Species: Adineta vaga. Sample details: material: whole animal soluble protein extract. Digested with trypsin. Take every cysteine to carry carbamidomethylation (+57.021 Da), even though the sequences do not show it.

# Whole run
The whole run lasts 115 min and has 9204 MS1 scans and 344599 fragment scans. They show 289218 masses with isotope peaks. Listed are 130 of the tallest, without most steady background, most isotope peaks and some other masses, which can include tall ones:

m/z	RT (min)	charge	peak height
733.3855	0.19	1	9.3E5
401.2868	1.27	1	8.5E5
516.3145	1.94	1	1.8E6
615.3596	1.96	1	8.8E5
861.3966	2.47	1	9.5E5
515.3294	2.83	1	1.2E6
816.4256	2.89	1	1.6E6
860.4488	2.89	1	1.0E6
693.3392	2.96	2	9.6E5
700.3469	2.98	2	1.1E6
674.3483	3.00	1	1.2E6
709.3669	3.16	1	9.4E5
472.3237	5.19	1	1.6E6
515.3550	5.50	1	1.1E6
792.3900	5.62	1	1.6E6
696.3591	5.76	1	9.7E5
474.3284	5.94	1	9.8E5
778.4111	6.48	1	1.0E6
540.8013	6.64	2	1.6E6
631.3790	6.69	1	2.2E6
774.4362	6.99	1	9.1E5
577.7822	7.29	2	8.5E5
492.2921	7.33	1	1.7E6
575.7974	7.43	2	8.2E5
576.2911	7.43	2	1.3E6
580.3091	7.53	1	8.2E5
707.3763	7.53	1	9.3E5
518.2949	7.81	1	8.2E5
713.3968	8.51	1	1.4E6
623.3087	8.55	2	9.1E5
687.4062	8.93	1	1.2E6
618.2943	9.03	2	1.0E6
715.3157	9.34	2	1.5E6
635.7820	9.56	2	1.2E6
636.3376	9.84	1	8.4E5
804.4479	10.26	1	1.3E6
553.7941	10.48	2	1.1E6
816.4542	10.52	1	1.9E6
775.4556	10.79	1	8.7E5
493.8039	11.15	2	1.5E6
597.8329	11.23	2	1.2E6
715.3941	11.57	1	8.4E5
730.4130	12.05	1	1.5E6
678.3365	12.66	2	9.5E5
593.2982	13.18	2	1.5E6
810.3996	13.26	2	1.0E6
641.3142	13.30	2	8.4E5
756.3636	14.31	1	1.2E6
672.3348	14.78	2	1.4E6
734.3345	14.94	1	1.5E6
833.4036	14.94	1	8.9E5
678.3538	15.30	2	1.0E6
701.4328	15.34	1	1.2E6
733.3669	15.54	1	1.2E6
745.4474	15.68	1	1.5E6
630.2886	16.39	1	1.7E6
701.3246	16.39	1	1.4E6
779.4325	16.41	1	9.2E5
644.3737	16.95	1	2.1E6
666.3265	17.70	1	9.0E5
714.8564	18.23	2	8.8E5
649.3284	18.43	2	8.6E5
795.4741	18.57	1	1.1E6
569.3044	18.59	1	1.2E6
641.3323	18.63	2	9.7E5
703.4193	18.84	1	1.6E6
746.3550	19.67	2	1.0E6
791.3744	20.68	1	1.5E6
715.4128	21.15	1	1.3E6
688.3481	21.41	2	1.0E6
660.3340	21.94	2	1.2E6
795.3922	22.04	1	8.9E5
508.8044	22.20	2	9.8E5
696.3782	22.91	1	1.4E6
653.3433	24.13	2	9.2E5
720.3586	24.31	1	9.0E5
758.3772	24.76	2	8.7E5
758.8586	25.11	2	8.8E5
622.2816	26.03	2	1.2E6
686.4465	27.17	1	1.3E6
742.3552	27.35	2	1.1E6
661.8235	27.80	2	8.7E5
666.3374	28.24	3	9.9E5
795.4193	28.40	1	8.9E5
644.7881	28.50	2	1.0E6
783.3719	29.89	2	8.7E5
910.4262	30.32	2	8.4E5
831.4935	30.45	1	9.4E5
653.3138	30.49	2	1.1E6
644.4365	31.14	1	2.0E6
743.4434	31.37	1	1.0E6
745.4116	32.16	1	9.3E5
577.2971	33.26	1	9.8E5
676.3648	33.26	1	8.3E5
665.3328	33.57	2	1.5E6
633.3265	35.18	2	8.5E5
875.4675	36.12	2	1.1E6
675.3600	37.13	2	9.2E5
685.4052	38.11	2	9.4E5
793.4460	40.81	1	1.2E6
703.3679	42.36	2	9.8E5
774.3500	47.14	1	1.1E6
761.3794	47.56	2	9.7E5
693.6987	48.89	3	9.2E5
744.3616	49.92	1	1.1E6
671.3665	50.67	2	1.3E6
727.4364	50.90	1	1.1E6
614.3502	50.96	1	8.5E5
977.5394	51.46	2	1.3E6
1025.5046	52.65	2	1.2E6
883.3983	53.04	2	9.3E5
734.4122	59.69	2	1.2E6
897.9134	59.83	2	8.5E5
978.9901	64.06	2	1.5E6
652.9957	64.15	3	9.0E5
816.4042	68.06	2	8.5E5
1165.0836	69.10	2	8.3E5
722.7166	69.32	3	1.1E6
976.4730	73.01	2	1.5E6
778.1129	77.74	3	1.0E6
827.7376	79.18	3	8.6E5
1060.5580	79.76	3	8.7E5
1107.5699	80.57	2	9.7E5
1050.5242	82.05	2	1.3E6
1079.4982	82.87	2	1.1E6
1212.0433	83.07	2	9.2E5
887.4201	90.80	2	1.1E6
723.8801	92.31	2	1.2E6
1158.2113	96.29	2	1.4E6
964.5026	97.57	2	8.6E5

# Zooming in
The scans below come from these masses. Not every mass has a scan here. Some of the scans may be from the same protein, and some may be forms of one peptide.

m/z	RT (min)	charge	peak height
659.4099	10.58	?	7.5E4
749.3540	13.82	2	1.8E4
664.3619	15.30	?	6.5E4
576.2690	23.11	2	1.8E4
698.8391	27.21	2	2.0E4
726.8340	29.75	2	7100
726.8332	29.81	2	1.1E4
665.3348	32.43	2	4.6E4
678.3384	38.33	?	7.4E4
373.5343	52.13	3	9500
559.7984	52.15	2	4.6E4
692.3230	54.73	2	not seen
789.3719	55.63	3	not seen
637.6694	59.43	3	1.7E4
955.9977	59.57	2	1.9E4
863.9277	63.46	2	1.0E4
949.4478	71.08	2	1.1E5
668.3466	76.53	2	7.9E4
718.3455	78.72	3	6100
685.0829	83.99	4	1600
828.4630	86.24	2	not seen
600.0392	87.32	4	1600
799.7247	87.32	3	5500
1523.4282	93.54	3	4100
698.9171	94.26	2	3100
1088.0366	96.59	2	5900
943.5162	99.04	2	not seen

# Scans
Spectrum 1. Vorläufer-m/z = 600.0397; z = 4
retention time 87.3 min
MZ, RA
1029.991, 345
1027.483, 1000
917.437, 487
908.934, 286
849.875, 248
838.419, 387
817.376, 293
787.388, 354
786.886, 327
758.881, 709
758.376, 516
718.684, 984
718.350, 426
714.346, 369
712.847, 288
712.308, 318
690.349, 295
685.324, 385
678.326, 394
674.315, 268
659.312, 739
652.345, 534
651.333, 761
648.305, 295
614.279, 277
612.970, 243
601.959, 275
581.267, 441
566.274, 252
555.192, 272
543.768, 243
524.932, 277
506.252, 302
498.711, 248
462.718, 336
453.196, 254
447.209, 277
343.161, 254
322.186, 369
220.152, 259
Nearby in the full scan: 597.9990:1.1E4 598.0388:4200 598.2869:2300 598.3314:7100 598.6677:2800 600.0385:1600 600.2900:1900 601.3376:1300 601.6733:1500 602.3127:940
Best candidate: PFVGYNFGHYIQHWLDFEK
Probability correct: 60%
From: phosphoenolpyruvate carboxykinase (GTP) (EDS130_LOCUS1689, A0A813NTJ3, Adineta ricciae), if the peptide is right
Marked peaks:
524.932 → y12³⁺
648.305 → b11²⁺
651.333 → y5
678.326 → b6
685.324 → y16³⁺
718.350 → y17³⁺
718.684 → y17³⁺ isotope
758.376 → y11²⁺
758.881 → y11²⁺ isotope
786.886 → y12²⁺
787.388 → y12²⁺ isotope
908.934 → y14-NH3²⁺
917.437 → y14²⁺
1027.483 → y16²⁺

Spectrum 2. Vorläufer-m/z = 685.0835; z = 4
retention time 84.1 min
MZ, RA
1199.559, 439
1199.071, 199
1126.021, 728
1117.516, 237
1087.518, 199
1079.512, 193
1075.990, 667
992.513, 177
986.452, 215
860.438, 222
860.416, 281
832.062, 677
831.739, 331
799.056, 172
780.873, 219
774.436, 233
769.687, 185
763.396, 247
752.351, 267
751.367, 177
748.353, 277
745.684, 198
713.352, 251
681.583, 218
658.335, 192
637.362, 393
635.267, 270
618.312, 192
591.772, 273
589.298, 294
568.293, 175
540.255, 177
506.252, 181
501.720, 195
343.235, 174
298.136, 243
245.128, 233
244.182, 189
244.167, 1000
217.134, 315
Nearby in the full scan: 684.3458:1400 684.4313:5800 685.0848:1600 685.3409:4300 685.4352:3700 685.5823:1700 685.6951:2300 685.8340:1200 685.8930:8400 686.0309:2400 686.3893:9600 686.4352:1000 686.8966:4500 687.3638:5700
Best candidate: PFVGYNFGHYIQHWLDFEKDPK
Probability correct: 80%
From: phosphoenolpyruvate carboxykinase (GTP) (EDS130_LOCUS1689, A0A813NTJ3, Adineta ricciae), if the peptide is right
Marked peaks:
217.134 → a2
244.167 → y2
245.128 → b2
501.720 → b9-NH3²⁺
589.298 → y9²⁺
591.772 → b10²⁺
713.352 → y11-NH3²⁺
763.396 → y6
780.873 → b13²⁺
831.739 → y20³⁺
832.062 → b20³⁺
860.416 → y7-H2O
1087.518 → y17²⁺
1117.516 → b18-NH3²⁺
1126.021 → b18²⁺

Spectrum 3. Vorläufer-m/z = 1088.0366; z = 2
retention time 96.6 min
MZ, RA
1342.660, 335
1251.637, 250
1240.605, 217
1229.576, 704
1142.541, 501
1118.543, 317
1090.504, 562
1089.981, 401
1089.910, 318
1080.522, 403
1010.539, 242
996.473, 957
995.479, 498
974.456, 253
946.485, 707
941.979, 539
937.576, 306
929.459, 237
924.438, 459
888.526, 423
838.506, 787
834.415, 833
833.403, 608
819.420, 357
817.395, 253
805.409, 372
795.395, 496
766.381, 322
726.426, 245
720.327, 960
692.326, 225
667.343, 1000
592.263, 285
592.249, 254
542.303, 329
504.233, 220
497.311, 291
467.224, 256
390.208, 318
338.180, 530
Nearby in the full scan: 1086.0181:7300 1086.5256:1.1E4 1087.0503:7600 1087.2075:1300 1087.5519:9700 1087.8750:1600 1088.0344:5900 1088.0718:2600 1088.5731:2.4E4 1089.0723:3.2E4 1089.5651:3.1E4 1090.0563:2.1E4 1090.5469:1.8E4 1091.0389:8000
Best candidate: YELGEQLLSFAEQSLEYR
Probability correct: 99%
From: CSN12-like protein (EDS130_LOCUS26001, A0A814X9A4, Adineta ricciae)
Marked peaks:
338.180 → y2
467.224 → y3
592.263 → b5
667.343 → y5
692.326 → a6
720.327 → b6
795.395 → y6
805.409 → a7
833.403 → b7
924.438 → y7
929.459 → b8-NH3
941.979 → y16²⁺
946.485 → b8
995.479 → y8
1142.541 → y9
1229.576 → y10
1251.637 → b11
1342.660 → y11

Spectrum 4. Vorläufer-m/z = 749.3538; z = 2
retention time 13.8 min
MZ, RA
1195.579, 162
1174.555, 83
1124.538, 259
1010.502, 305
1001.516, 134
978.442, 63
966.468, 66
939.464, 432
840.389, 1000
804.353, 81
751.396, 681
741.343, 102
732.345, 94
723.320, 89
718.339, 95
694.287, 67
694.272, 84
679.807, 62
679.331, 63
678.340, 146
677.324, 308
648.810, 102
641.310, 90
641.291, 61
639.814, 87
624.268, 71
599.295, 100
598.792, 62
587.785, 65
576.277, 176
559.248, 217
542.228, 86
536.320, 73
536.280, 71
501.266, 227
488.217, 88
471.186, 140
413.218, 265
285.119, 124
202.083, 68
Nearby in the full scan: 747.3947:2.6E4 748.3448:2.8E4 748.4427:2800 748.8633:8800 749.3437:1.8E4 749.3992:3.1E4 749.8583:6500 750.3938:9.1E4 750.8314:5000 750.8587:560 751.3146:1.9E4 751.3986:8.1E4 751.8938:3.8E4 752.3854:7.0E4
Best candidate: NSTANAVYTYHEK
Probability correct: 99%
From: Nitric oxide synthase-interacting protein zinc-finger domain-containing protein (IZO911_LOCUS33133, A0A815CIC0, Adineta steineri)
Marked peaks:
202.083 → b2
285.119 → b3-H2O
413.218 → y3
471.186 → b5-NH3
488.217 → b5
542.228 → b6-NH3
559.248 → b6
576.277 → y4
639.814 → y11-H2O²⁺
641.291 → b7-NH3
648.810 → y11²⁺
677.324 → y5
804.353 → b8-NH3
840.389 → y6
939.464 → y7
1010.502 → y8
1124.538 → y9
1195.579 → y10

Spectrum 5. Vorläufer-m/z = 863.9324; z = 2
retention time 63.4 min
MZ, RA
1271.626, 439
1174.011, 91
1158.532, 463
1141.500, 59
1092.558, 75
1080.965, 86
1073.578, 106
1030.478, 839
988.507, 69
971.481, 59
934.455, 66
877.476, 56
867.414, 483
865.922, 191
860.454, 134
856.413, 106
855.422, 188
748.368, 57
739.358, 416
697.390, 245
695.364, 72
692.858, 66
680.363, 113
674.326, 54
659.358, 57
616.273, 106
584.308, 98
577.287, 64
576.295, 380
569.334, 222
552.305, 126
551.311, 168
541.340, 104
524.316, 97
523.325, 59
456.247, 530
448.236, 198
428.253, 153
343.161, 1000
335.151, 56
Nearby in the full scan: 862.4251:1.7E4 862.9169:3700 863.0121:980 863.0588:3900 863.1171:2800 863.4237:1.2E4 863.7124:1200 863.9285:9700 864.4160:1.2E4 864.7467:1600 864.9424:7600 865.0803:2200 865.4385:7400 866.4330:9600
Best candidate: LNDIIQYQYQLCR
Probability correct: 99%
From: CSN12-like protein (EDS130_LOCUS26001, A0A814X9A4, Adineta ricciae)
Marked peaks:
335.151 → y2
343.161 → b3
428.253 → a4
448.236 → y3
456.247 → b4
541.340 → a5
552.305 → b5-NH3
569.334 → b5
576.295 → y4
680.363 → b6-NH3
692.858 → y10²⁺
697.390 → b6
739.358 → y5
855.422 → p-NH3²⁺
860.454 → b7
867.414 → y6
971.481 → b8-NH3
988.507 → b8
1030.478 → y7
1158.532 → y8
1271.626 → y9

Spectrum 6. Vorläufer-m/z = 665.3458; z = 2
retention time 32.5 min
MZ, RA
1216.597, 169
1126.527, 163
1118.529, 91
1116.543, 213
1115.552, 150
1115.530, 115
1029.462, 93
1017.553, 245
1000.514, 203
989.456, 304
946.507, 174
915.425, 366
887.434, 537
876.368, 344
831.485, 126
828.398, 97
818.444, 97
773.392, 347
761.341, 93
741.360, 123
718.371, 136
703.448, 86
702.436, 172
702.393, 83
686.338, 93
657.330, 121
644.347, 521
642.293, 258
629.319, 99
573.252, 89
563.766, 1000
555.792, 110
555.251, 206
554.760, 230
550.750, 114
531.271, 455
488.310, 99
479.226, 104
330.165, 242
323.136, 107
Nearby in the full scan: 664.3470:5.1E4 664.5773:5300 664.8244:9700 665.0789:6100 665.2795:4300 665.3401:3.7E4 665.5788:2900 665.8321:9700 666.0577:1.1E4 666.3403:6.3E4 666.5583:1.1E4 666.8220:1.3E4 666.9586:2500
Best candidate: no peptide assigned

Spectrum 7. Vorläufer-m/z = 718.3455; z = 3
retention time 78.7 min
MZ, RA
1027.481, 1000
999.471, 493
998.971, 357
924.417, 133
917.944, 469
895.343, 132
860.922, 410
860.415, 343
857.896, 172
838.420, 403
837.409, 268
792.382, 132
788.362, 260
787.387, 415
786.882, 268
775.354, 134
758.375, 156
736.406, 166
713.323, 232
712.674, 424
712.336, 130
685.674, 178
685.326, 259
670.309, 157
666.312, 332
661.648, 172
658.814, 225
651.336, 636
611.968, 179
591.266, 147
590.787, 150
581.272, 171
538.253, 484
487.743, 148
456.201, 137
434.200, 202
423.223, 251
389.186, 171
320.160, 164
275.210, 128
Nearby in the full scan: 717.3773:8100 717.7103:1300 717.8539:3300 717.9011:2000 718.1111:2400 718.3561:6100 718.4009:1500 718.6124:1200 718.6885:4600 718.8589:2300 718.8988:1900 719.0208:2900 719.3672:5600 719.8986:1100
Best candidate: VGYNFGHYIQHWLDFEK
Probability correct: 99%
From: phosphoenolpyruvate carboxykinase (GTP) (EDS130_LOCUS1689, A0A813NTJ3, Adineta ricciae)
Marked peaks:
320.160 → b3
423.223 → y3
434.200 → b4
456.201 → int NFGH
487.743 → y7²⁺
538.253 → y4
581.272 → b5
651.336 → y5
658.814 → b11²⁺
666.312 → y15³⁺
685.326 → y16³⁺
712.336 → p-H2O³⁺
712.674 → p-NH3³⁺
758.375 → y11²⁺
775.354 → b7
786.882 → y12²⁺
787.387 → y12²⁺ isotope
837.409 → y6
860.415 → y13²⁺
860.922 → y13²⁺ isotope
998.971 → y15²⁺
999.471 → y15²⁺ isotope
1027.481 → y16²⁺

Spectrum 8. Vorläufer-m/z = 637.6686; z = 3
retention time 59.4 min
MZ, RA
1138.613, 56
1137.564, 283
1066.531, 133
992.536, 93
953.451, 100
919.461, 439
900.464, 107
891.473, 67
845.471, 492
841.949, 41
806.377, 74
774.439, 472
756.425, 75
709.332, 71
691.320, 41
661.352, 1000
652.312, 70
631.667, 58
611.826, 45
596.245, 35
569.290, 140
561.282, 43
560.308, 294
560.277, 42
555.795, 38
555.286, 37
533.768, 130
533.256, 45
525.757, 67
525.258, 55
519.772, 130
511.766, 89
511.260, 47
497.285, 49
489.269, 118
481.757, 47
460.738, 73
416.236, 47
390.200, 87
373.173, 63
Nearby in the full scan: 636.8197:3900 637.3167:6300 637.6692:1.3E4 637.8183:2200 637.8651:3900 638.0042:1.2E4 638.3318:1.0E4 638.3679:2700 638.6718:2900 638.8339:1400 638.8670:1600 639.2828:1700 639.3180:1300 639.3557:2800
Best candidate: no confident match

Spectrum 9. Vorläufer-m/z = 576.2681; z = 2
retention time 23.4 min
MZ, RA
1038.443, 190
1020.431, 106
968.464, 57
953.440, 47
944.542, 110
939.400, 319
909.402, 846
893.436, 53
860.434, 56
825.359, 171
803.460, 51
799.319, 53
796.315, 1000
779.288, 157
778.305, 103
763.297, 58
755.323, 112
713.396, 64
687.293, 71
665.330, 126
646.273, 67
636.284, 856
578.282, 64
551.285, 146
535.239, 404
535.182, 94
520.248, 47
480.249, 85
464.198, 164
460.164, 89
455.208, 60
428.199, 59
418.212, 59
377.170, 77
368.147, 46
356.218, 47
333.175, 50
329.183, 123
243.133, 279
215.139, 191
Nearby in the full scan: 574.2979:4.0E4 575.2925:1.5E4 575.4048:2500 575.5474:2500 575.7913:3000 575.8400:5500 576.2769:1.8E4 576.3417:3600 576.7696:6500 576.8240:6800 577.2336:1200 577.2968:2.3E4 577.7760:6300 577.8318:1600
Best candidate: LEICTASDDK
Probability correct: 99%
From: Echinoderm microtubule-associated protein-like 6 (XAT740_LOCUS15433, A0A814K488, Adineta ricciae)
Marked peaks:
215.139 → a2
243.133 → b2
356.218 → b3
377.170 → y3
455.208 → y8²⁺
464.198 → y4
535.239 → y5
636.284 → y6
778.305 → y7-H2O
779.288 → y7-NH3
796.315 → y7
909.402 → y8
1020.431 → y9-H2O
1038.443 → y9

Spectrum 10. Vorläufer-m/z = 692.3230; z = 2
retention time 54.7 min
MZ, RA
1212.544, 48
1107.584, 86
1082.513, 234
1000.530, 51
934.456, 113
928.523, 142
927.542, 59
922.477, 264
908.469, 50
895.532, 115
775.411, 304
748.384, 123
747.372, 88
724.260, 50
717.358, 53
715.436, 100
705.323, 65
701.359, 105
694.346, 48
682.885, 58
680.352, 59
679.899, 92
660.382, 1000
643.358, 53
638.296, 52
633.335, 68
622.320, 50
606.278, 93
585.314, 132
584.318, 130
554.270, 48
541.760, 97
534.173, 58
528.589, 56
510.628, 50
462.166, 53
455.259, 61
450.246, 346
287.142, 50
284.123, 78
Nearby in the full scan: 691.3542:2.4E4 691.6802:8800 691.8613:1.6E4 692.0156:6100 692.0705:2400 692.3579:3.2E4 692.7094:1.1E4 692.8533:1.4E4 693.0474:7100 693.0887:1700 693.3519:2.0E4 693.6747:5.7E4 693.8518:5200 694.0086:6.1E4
Best candidate: ATECFDPIFQR
Probability correct: 99%
From: a variant or close relative of CSN12-like protein (EDS130_LOCUS26001, A0A814X9A4, Adineta ricciae)
Marked peaks:
284.123 → b3-H2O
450.246 → y3
462.166 → b4
541.760 → y8²⁺
606.278 → y9²⁺
643.358 → y5-NH3
660.382 → y5
724.260 → b6
775.411 → y6
922.477 → y7
1082.513 → y8

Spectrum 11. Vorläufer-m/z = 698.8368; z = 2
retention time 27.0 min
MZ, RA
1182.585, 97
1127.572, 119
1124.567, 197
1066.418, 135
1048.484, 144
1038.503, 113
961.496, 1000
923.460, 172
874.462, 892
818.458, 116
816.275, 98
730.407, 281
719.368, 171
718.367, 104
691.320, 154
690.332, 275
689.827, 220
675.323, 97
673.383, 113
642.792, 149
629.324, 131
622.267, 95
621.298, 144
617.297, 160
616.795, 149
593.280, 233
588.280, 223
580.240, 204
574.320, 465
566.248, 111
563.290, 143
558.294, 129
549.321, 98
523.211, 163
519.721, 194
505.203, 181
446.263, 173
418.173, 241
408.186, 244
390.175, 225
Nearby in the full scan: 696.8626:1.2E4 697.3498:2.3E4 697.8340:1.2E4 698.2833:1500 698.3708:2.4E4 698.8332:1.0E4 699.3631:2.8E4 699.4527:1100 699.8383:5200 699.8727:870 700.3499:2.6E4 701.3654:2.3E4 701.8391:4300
Best candidate: GGTGYSGSGVQLDAK
Probability correct: 99%
From: Nitric oxide synthase-interacting protein zinc-finger domain-containing protein (IZO911_LOCUS33133, A0A815CIC0, Adineta steineri)
Marked peaks:
418.173 → b5-H2O
446.263 → y4
505.203 → b6-H2O
523.211 → b6
574.320 → y5
580.240 → b7
673.383 → y6
689.827 → p-H2O²⁺
690.332 → p-NH3²⁺
730.407 → y7
874.462 → y9
961.496 → y10
1124.567 → y11

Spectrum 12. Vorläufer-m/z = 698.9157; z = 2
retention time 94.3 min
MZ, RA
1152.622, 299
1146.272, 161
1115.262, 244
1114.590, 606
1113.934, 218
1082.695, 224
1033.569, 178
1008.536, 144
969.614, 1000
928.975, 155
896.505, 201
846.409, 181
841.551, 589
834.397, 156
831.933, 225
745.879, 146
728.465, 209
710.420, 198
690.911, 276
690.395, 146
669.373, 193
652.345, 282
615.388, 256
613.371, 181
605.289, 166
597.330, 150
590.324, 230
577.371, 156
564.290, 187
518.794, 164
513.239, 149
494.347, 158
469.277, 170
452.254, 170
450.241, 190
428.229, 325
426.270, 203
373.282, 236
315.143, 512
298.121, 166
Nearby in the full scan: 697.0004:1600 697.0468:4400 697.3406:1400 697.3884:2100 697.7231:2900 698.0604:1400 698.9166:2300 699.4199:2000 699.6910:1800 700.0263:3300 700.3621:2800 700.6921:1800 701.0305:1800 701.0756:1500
Best candidate: WGAIQILNQLLK
Probability correct: 99%
From: CSN12-like protein (EDS130_LOCUS26001, A0A814X9A4, Adineta ricciae)
Marked peaks:
315.143 → b3
373.282 → y3
426.270 → int AIQI
428.229 → b4
469.277 → int QILN
577.371 → y10²⁺
615.388 → y5
652.345 → b6-NH3
669.373 → b6
728.465 → y6
841.551 → y7
896.505 → b8
969.614 → y8
1082.695 → y9

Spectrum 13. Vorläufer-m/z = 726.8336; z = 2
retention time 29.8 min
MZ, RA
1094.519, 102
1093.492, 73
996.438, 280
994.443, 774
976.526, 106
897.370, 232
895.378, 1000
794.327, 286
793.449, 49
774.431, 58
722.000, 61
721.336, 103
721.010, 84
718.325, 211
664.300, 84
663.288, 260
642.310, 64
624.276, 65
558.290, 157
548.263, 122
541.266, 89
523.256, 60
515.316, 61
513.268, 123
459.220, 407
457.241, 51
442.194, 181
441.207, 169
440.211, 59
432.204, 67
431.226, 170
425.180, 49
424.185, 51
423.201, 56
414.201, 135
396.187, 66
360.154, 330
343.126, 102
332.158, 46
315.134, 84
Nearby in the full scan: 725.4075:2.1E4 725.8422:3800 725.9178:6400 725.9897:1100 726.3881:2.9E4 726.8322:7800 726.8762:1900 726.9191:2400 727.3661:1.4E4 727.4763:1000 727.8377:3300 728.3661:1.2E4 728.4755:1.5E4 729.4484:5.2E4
Best candidate: TSGNVVTMDCVNR
Probability correct: 99%
From: Nitric oxide synthase-interacting protein zinc-finger domain-containing protein (IZO911_LOCUS33133, A0A815CIC0, Adineta steineri)
Marked peaks:
332.158 → a4
343.126 → b4-NH3
360.154 → b4
431.226 → a5
441.207 → b5-H2O
442.194 → b5-NH3
459.220 → b5
541.266 → b6-NH3
548.263 → y4
558.290 → b6
624.276 → y11-NH3²⁺
642.310 → b7-NH3
663.288 → y5
718.325 → p-NH3²⁺
794.327 → y6
895.378 → y7
994.443 → y8

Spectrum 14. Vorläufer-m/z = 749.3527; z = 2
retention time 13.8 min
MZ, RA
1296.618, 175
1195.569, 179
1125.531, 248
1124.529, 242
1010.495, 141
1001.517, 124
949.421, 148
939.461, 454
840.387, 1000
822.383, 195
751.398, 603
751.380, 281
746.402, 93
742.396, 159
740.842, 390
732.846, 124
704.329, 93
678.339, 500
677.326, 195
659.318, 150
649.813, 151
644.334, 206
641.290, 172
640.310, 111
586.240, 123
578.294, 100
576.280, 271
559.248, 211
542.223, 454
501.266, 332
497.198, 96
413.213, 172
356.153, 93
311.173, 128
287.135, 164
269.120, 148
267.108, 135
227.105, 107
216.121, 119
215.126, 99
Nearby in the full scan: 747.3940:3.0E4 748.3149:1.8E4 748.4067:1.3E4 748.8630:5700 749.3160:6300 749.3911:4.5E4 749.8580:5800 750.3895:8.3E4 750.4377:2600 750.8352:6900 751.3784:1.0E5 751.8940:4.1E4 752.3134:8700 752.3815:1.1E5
Same precursor as scan 4 and at about the same time. The peaks in common include scan 4's y3, y4, y5, y6, y7, y8, y9 and y10.
Best candidate: NSTANAVYTYHEK
Probability correct: 99%
From: Nitric oxide synthase-interacting protein zinc-finger domain-containing protein (IZO911_LOCUS33133, A0A815CIC0, Adineta steineri)
Marked peaks:
267.108 → int HE
287.135 → int TAN
356.153 → b4-H2O
413.213 → y3
542.223 → b6-NH3
559.248 → b6
576.280 → y4
640.310 → b7-H2O
641.290 → b7-NH3
659.318 → y5-H2O
677.326 → y5
740.842 → p-NH3²⁺
822.383 → y6-H2O
840.387 → y6
939.461 → y7
1010.495 → y8
1124.529 → y9
1125.531 → y9 isotope
1195.569 → y10
1296.618 → y11

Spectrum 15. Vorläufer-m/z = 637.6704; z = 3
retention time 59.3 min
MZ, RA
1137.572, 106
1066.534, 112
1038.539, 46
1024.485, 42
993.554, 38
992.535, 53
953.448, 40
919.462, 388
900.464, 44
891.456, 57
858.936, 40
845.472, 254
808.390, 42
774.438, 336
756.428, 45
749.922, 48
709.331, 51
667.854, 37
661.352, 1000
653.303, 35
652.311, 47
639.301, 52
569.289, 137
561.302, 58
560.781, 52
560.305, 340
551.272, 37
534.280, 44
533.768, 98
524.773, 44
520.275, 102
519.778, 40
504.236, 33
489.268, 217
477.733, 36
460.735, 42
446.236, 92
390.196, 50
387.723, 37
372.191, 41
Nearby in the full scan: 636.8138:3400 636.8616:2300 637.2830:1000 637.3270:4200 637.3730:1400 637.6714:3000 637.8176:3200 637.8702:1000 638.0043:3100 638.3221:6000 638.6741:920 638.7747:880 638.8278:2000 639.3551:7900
Best candidate: none found

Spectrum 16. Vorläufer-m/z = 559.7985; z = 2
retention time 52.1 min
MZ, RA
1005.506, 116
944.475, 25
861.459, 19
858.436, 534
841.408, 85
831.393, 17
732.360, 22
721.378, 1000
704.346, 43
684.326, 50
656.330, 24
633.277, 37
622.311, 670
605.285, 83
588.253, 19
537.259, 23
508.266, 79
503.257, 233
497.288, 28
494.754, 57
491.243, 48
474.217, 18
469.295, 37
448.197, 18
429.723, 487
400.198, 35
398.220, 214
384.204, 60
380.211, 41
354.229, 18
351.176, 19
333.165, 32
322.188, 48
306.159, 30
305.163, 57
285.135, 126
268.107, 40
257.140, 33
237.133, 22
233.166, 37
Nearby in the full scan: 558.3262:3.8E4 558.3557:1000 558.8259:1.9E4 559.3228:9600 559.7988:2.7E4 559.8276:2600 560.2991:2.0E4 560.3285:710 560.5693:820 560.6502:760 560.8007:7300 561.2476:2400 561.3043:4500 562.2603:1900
Best candidate: IFHVNWFR
Probability correct: 99%
From: phosphoenolpyruvate carboxykinase (GTP) (EDS130_LOCUS1689, A0A813NTJ3, Adineta ricciae)
Marked peaks:
233.166 → a2
237.133 → int HV
257.140 → int FH-CO
285.135 → int FH
305.163 → y2-NH3
322.188 → y2
351.176 → int HVN
380.211 → b3-H2O
384.204 → int FHV
398.220 → b3
400.198 → int VNW
429.723 → y6²⁺
448.197 → int NWF
469.295 → a4
491.243 → y3-NH3
497.288 → b4
503.257 → y7²⁺
508.266 → y3
537.259 → int HVNW
605.285 → y4-NH3
622.311 → y4
704.346 → y5-NH3
721.378 → y5
841.408 → y6-NH3
858.436 → y6
944.475 → b7
1005.506 → y7

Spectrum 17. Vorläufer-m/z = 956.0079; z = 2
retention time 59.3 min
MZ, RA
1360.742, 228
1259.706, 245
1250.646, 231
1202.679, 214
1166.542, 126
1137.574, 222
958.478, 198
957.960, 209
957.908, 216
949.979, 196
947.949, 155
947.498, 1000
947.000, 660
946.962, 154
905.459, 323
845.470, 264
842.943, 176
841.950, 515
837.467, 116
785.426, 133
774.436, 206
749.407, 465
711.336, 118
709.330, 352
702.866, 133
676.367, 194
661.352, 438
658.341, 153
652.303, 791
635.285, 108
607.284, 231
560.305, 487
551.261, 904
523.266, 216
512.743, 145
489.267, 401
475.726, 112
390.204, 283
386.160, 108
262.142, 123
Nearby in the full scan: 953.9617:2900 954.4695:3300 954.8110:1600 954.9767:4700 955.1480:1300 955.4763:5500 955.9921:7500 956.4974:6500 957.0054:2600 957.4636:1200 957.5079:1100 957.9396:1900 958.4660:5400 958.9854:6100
Best candidate: unassigned

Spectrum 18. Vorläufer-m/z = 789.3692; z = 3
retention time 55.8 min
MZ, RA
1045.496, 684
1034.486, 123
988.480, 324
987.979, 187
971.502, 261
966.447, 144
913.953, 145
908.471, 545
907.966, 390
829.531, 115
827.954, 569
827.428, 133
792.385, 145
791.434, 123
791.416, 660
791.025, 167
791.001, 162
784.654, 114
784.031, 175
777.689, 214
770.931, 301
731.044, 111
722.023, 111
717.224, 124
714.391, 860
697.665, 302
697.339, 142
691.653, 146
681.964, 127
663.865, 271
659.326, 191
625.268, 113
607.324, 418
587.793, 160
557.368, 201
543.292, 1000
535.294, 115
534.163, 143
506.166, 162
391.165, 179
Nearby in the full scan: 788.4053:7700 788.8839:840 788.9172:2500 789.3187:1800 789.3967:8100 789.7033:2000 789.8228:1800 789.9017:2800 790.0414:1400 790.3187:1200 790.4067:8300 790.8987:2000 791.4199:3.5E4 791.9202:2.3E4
Best candidate: EFDCCNLTLQPCRDPVITK
Probability correct: 99%
From: Nitric oxide synthase-interacting protein zinc-finger domain-containing protein (IZO911_LOCUS33133, A0A815CIC0, Adineta steineri)
Marked peaks:
534.163 → b4-H2O
543.292 → y9²⁺
557.368 → y5
607.324 → y10²⁺
663.865 → y11²⁺
714.391 → y12²⁺
770.931 → y13²⁺
827.954 → y14²⁺
907.966 → y15²⁺
908.471 → y15²⁺ isotope
971.502 → y8-NH3
987.979 → y16²⁺
988.480 → y16²⁺ isotope
1045.496 → y17²⁺

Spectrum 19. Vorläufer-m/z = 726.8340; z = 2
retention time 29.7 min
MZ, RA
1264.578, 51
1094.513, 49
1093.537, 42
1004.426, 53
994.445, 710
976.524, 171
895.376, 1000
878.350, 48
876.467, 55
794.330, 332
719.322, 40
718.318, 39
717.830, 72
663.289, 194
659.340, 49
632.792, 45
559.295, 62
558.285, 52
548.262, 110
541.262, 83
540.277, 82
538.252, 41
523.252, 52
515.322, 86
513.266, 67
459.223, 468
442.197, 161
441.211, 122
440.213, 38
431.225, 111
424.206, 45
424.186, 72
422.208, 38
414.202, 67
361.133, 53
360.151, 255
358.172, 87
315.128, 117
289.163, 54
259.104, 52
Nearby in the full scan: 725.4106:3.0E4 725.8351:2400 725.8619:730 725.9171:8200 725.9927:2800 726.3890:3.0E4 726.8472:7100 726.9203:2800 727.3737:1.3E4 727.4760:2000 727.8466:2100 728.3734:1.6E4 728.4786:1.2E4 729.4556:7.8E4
The same precursor as scan 13 and at about the same time. Shared peaks include that scan's b4, b5, b6, y4, y5, y6, y7 and y8.
Best candidate: TSGNVVTMDCVNR
Probability correct: 99%
From: Nitric oxide synthase-interacting protein zinc-finger domain-containing protein (IZO911_LOCUS33133, A0A815CIC0, Adineta steineri)
Marked peaks:
259.104 → int SGN
289.163 → y2
358.172 → int SGNV
360.151 → b4
431.225 → a5
441.211 → b5-H2O
442.197 → b5-NH3
459.223 → b5
538.252 → y9-H2O²⁺
540.277 → b6-H2O
541.262 → b6-NH3
548.262 → y4
558.285 → b6
632.792 → y11²⁺
659.340 → b7
663.289 → y5
717.830 → p-H2O²⁺
718.318 → p-NH3²⁺
794.330 → y6
878.350 → y7-NH3
895.376 → y7
994.445 → y8
1264.578 → y11

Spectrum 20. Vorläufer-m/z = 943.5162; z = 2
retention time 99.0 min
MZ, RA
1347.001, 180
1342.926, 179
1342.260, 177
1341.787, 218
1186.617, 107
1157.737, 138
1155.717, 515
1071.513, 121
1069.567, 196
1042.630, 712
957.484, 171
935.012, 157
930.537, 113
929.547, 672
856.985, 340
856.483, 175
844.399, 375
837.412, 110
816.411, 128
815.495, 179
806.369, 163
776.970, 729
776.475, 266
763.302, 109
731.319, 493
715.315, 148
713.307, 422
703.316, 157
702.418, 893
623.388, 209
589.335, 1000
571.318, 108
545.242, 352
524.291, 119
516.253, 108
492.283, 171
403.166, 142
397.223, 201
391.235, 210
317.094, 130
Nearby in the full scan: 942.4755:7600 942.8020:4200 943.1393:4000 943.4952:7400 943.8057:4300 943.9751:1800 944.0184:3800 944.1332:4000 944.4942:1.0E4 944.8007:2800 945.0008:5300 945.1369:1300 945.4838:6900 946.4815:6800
Best candidate: SSCPLWLLNILPTPFK
Probability correct: 99%
From: Uncharacterized protein (EDS130_LOCUS34181, A0A815ILB1, Adineta ricciae)
Marked peaks:
317.094 → b3-H2O
391.235 → y3
397.223 → int PLW
492.283 → y4
545.242 → b5
571.318 → y5-H2O
589.335 → y5
623.388 → int PLWLL
702.418 → y6
713.307 → b6-H2O
731.319 → b6
776.475 → y13²⁺
815.495 → y7
816.411 → a7
844.399 → b7
856.483 → y14²⁺
856.985 → y14²⁺ isotope
929.547 → y8
935.012 → p-NH3²⁺
957.484 → b8
1042.630 → y9
1155.717 → y10
1341.787 → y11

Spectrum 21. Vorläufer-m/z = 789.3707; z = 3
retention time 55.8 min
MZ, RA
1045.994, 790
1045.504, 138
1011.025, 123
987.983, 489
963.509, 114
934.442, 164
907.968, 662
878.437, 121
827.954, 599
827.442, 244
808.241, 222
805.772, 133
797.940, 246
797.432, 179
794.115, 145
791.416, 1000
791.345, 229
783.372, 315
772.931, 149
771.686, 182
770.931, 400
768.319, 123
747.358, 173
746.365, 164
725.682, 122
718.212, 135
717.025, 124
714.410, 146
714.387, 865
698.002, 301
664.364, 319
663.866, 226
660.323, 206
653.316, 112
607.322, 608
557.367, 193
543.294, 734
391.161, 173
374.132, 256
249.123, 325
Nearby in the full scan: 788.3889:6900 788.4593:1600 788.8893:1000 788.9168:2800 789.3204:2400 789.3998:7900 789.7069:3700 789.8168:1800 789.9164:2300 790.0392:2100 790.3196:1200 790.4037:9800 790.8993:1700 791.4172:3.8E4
The same precursor as scan 18 and at about the same time. Shared peaks include that scan's y10²⁺, y11²⁺, y12²⁺, y13²⁺, y14²⁺, y15²⁺, y16²⁺ and y17²⁺.
Best candidate: EFDCCNLTLQPCRDPVITK
Probability correct: 99%
From: Nitric oxide synthase-interacting protein zinc-finger domain-containing protein (IZO911_LOCUS33133, A0A815CIC0, Adineta steineri)
Marked peaks:
249.123 → a2
374.132 → b3-H2O
543.294 → y9²⁺
557.367 → y5
607.322 → y10²⁺
663.866 → y11²⁺
664.364 → y11²⁺ isotope
714.387 → y12²⁺
770.931 → y13²⁺
783.372 → p-H2O³⁺
808.241 → b6-H2O
827.954 → y14²⁺
907.968 → y15²⁺
987.983 → y16²⁺
1045.504 → y17²⁺

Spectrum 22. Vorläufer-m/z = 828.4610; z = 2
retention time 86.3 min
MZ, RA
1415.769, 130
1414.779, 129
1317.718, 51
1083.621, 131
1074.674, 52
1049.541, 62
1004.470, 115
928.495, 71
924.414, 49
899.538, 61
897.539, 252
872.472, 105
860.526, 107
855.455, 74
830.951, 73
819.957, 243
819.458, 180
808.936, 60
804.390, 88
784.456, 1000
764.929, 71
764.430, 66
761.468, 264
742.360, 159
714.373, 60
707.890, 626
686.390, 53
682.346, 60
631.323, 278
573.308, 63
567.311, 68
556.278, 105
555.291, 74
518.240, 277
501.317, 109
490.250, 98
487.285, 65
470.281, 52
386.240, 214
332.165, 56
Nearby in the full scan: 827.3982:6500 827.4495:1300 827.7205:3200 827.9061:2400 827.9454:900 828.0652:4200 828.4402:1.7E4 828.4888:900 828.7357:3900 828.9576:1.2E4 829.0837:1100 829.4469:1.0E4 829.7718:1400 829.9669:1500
Best candidate: QLPSFWIPSLTPAAK
Probability correct: 99%
From: Nitric oxide synthase-interacting protein zinc-finger domain-containing protein (IZO911_LOCUS33133, A0A815CIC0, Adineta steineri)
Marked peaks:
386.240 → y4
487.285 → y5
518.240 → int PSFW
555.291 → b5-H2O
556.278 → b5-NH3
567.311 → int PSLTPA
573.308 → b5
631.323 → int PSFWI
707.890 → y13²⁺
742.360 → b6-NH3
764.430 → y14²⁺
764.929 → y14²⁺ isotope
784.456 → y8
819.458 → p-H2O²⁺
819.957 → p-NH3²⁺
872.472 → b7
897.539 → y9
1083.621 → y10
1317.718 → y12
1414.779 → y13

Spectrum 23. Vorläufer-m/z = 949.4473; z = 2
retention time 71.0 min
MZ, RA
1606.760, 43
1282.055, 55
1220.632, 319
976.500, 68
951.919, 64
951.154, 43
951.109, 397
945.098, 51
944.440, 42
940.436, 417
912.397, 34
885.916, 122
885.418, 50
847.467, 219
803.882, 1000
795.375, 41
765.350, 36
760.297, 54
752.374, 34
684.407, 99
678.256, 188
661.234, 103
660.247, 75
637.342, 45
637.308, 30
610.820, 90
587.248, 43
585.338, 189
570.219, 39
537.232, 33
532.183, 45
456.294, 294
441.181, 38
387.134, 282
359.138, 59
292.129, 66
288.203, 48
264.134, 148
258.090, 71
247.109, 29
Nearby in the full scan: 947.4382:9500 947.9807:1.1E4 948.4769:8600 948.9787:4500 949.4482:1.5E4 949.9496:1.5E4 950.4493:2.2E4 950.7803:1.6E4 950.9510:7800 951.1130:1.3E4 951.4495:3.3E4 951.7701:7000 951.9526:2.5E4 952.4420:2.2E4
Best candidate: unidentified

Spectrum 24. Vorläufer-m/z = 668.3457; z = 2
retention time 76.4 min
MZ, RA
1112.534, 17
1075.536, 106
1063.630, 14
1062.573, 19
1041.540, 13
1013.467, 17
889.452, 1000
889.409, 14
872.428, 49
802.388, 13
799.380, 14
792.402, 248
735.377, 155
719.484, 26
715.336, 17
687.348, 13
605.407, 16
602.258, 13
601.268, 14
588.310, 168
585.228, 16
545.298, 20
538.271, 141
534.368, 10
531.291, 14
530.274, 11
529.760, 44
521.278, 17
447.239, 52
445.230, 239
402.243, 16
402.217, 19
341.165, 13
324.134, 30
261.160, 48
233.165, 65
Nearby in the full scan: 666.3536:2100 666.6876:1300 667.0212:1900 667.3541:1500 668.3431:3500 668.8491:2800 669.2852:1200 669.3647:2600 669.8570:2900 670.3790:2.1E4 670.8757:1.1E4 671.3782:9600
Best candidate: unassigned

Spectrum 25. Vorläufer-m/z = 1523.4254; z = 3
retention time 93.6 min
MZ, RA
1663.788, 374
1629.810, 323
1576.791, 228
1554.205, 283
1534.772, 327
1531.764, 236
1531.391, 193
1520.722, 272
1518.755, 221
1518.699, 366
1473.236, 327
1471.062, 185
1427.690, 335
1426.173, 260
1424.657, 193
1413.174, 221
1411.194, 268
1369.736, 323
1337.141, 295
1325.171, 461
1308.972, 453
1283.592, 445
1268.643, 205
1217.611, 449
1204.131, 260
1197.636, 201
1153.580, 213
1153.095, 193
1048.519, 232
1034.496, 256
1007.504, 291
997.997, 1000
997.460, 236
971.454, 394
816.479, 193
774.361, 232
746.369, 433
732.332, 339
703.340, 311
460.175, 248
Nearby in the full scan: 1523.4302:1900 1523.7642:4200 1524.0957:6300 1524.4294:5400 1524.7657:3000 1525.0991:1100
Best candidate: no confident match

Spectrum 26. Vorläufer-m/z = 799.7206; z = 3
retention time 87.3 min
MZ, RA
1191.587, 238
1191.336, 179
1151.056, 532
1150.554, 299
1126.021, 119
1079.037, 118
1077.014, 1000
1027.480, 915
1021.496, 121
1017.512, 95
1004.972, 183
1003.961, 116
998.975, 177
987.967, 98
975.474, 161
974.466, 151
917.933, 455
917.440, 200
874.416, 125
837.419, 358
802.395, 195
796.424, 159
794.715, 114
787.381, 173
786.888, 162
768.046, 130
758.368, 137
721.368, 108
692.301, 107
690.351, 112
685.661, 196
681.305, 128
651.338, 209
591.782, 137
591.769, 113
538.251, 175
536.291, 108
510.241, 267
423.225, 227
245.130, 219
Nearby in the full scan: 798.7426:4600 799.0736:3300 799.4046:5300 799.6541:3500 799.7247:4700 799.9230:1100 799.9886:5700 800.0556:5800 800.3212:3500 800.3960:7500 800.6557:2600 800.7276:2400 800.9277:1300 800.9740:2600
Relative to scan 7, this peptide measures about 244.13 Da heavier. Shared peaks include scan 7's y3, y4, y5, y6, y11²⁺, y12²⁺, y15²⁺ and y16²⁺.
Best candidate: PFVGYNFGHYIQHWLDFEK
Probability correct: 99%
From: phosphoenolpyruvate carboxykinase (GTP) (EDS130_LOCUS1689, A0A813NTJ3, Adineta ricciae)
Marked peaks:
245.130 → b2
423.225 → y3
510.241 → b9²⁺
538.251 → y4
591.769 → b10²⁺
651.338 → y5
758.368 → y11²⁺
786.888 → y12²⁺
837.419 → y6
917.440 → y14²⁺
974.466 → y7
975.474 → y7 isotope
987.967 → b16²⁺
998.975 → y15²⁺
1027.480 → y16²⁺
1077.014 → y17²⁺
1126.021 → b18²⁺
1150.554 → y18²⁺
1151.056 → y18²⁺ isotope

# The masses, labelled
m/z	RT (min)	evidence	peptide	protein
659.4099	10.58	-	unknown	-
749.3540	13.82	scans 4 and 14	NSTANAVYTYHEK	Nitric oxide synthase-interacting protein zinc-finger domain-containing protein (A0A815CIC0)
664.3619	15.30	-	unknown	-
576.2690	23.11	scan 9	LEICTASDDK	Echinoderm microtubule-associated protein-like 6 (A0A814K488)
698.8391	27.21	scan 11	GGTGYSGSGVQLDAK	Nitric oxide synthase-interacting protein zinc-finger domain-containing protein (A0A815CIC0)
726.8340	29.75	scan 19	TSGNVVTMDCVNR	Nitric oxide synthase-interacting protein zinc-finger domain-containing protein (A0A815CIC0)
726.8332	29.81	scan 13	TSGNVVTMDCVNR	Nitric oxide synthase-interacting protein zinc-finger domain-containing protein (A0A815CIC0)
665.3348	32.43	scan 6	unknown	-
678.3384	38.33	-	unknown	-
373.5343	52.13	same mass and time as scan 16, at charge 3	IFHVNWFR	phosphoenolpyruvate carboxykinase (GTP) (A0A813NTJ3)
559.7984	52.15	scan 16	IFHVNWFR	phosphoenolpyruvate carboxykinase (GTP) (A0A813NTJ3)
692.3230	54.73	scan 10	ATECFDPIFQR	a variant or close relative of CSN12-like protein (A0A814X9A4)
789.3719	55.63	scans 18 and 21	EFDCCNLTLQPCRDPVITK	Nitric oxide synthase-interacting protein zinc-finger domain-containing protein (A0A815CIC0)
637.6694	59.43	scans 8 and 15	unknown	-
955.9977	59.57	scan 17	unknown	-
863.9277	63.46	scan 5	LNDIIQYQYQLCR	CSN12-like protein (A0A814X9A4)
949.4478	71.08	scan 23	unknown	-
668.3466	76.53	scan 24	unknown	-
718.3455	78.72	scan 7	VGYNFGHYIQHWLDFEK	phosphoenolpyruvate carboxykinase (GTP) (A0A813NTJ3)
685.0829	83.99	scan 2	PFVGYNFGHYIQHWLDFEKDPK (uncertain)	phosphoenolpyruvate carboxykinase (GTP) (A0A813NTJ3), if the peptide is right
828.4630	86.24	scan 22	QLPSFWIPSLTPAAK	Nitric oxide synthase-interacting protein zinc-finger domain-containing protein (A0A815CIC0)
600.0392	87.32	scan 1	PFVGYNFGHYIQHWLDFEK (uncertain)	phosphoenolpyruvate carboxykinase (GTP) (A0A813NTJ3), if the peptide is right
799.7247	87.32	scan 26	PFVGYNFGHYIQHWLDFEK	phosphoenolpyruvate carboxykinase (GTP) (A0A813NTJ3)
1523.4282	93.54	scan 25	unknown	-
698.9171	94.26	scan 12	WGAIQILNQLLK	CSN12-like protein (A0A814X9A4)
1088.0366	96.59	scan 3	YELGEQLLSFAEQSLEYR	CSN12-like protein (A0A814X9A4)
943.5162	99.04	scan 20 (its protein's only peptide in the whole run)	SSCPLWLLNILPTPFK	Uncharacterized protein (A0A815ILB1) (rests on one peptide)

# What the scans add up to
- Scans 3, 5, 10 and 12: 4 peptides of CSN12-like protein (EDS130_LOCUS26001, A0A814X9A4, Adineta ricciae) or of its close relatives.
- Scans 4, 11, 13, 14, 18, 19, 21 and 22: 5 peptides of Nitric oxide synthase-interacting protein zinc-finger domain-containing protein (IZO911_LOCUS33133, A0A815CIC0, Adineta steineri). These scans cover residues 7-19, 42-60, 198-212, 282-294 and 320-334 of its 341 residues.
- Scans 7, 16 and 26: 3 peptides of phosphoenolpyruvate carboxykinase (GTP) (EDS130_LOCUS1689, A0A813NTJ3, Adineta ricciae). These scans cover residues 498-516 and 525-532 of its 636 residues. Scans 1 and 2 may belong here too.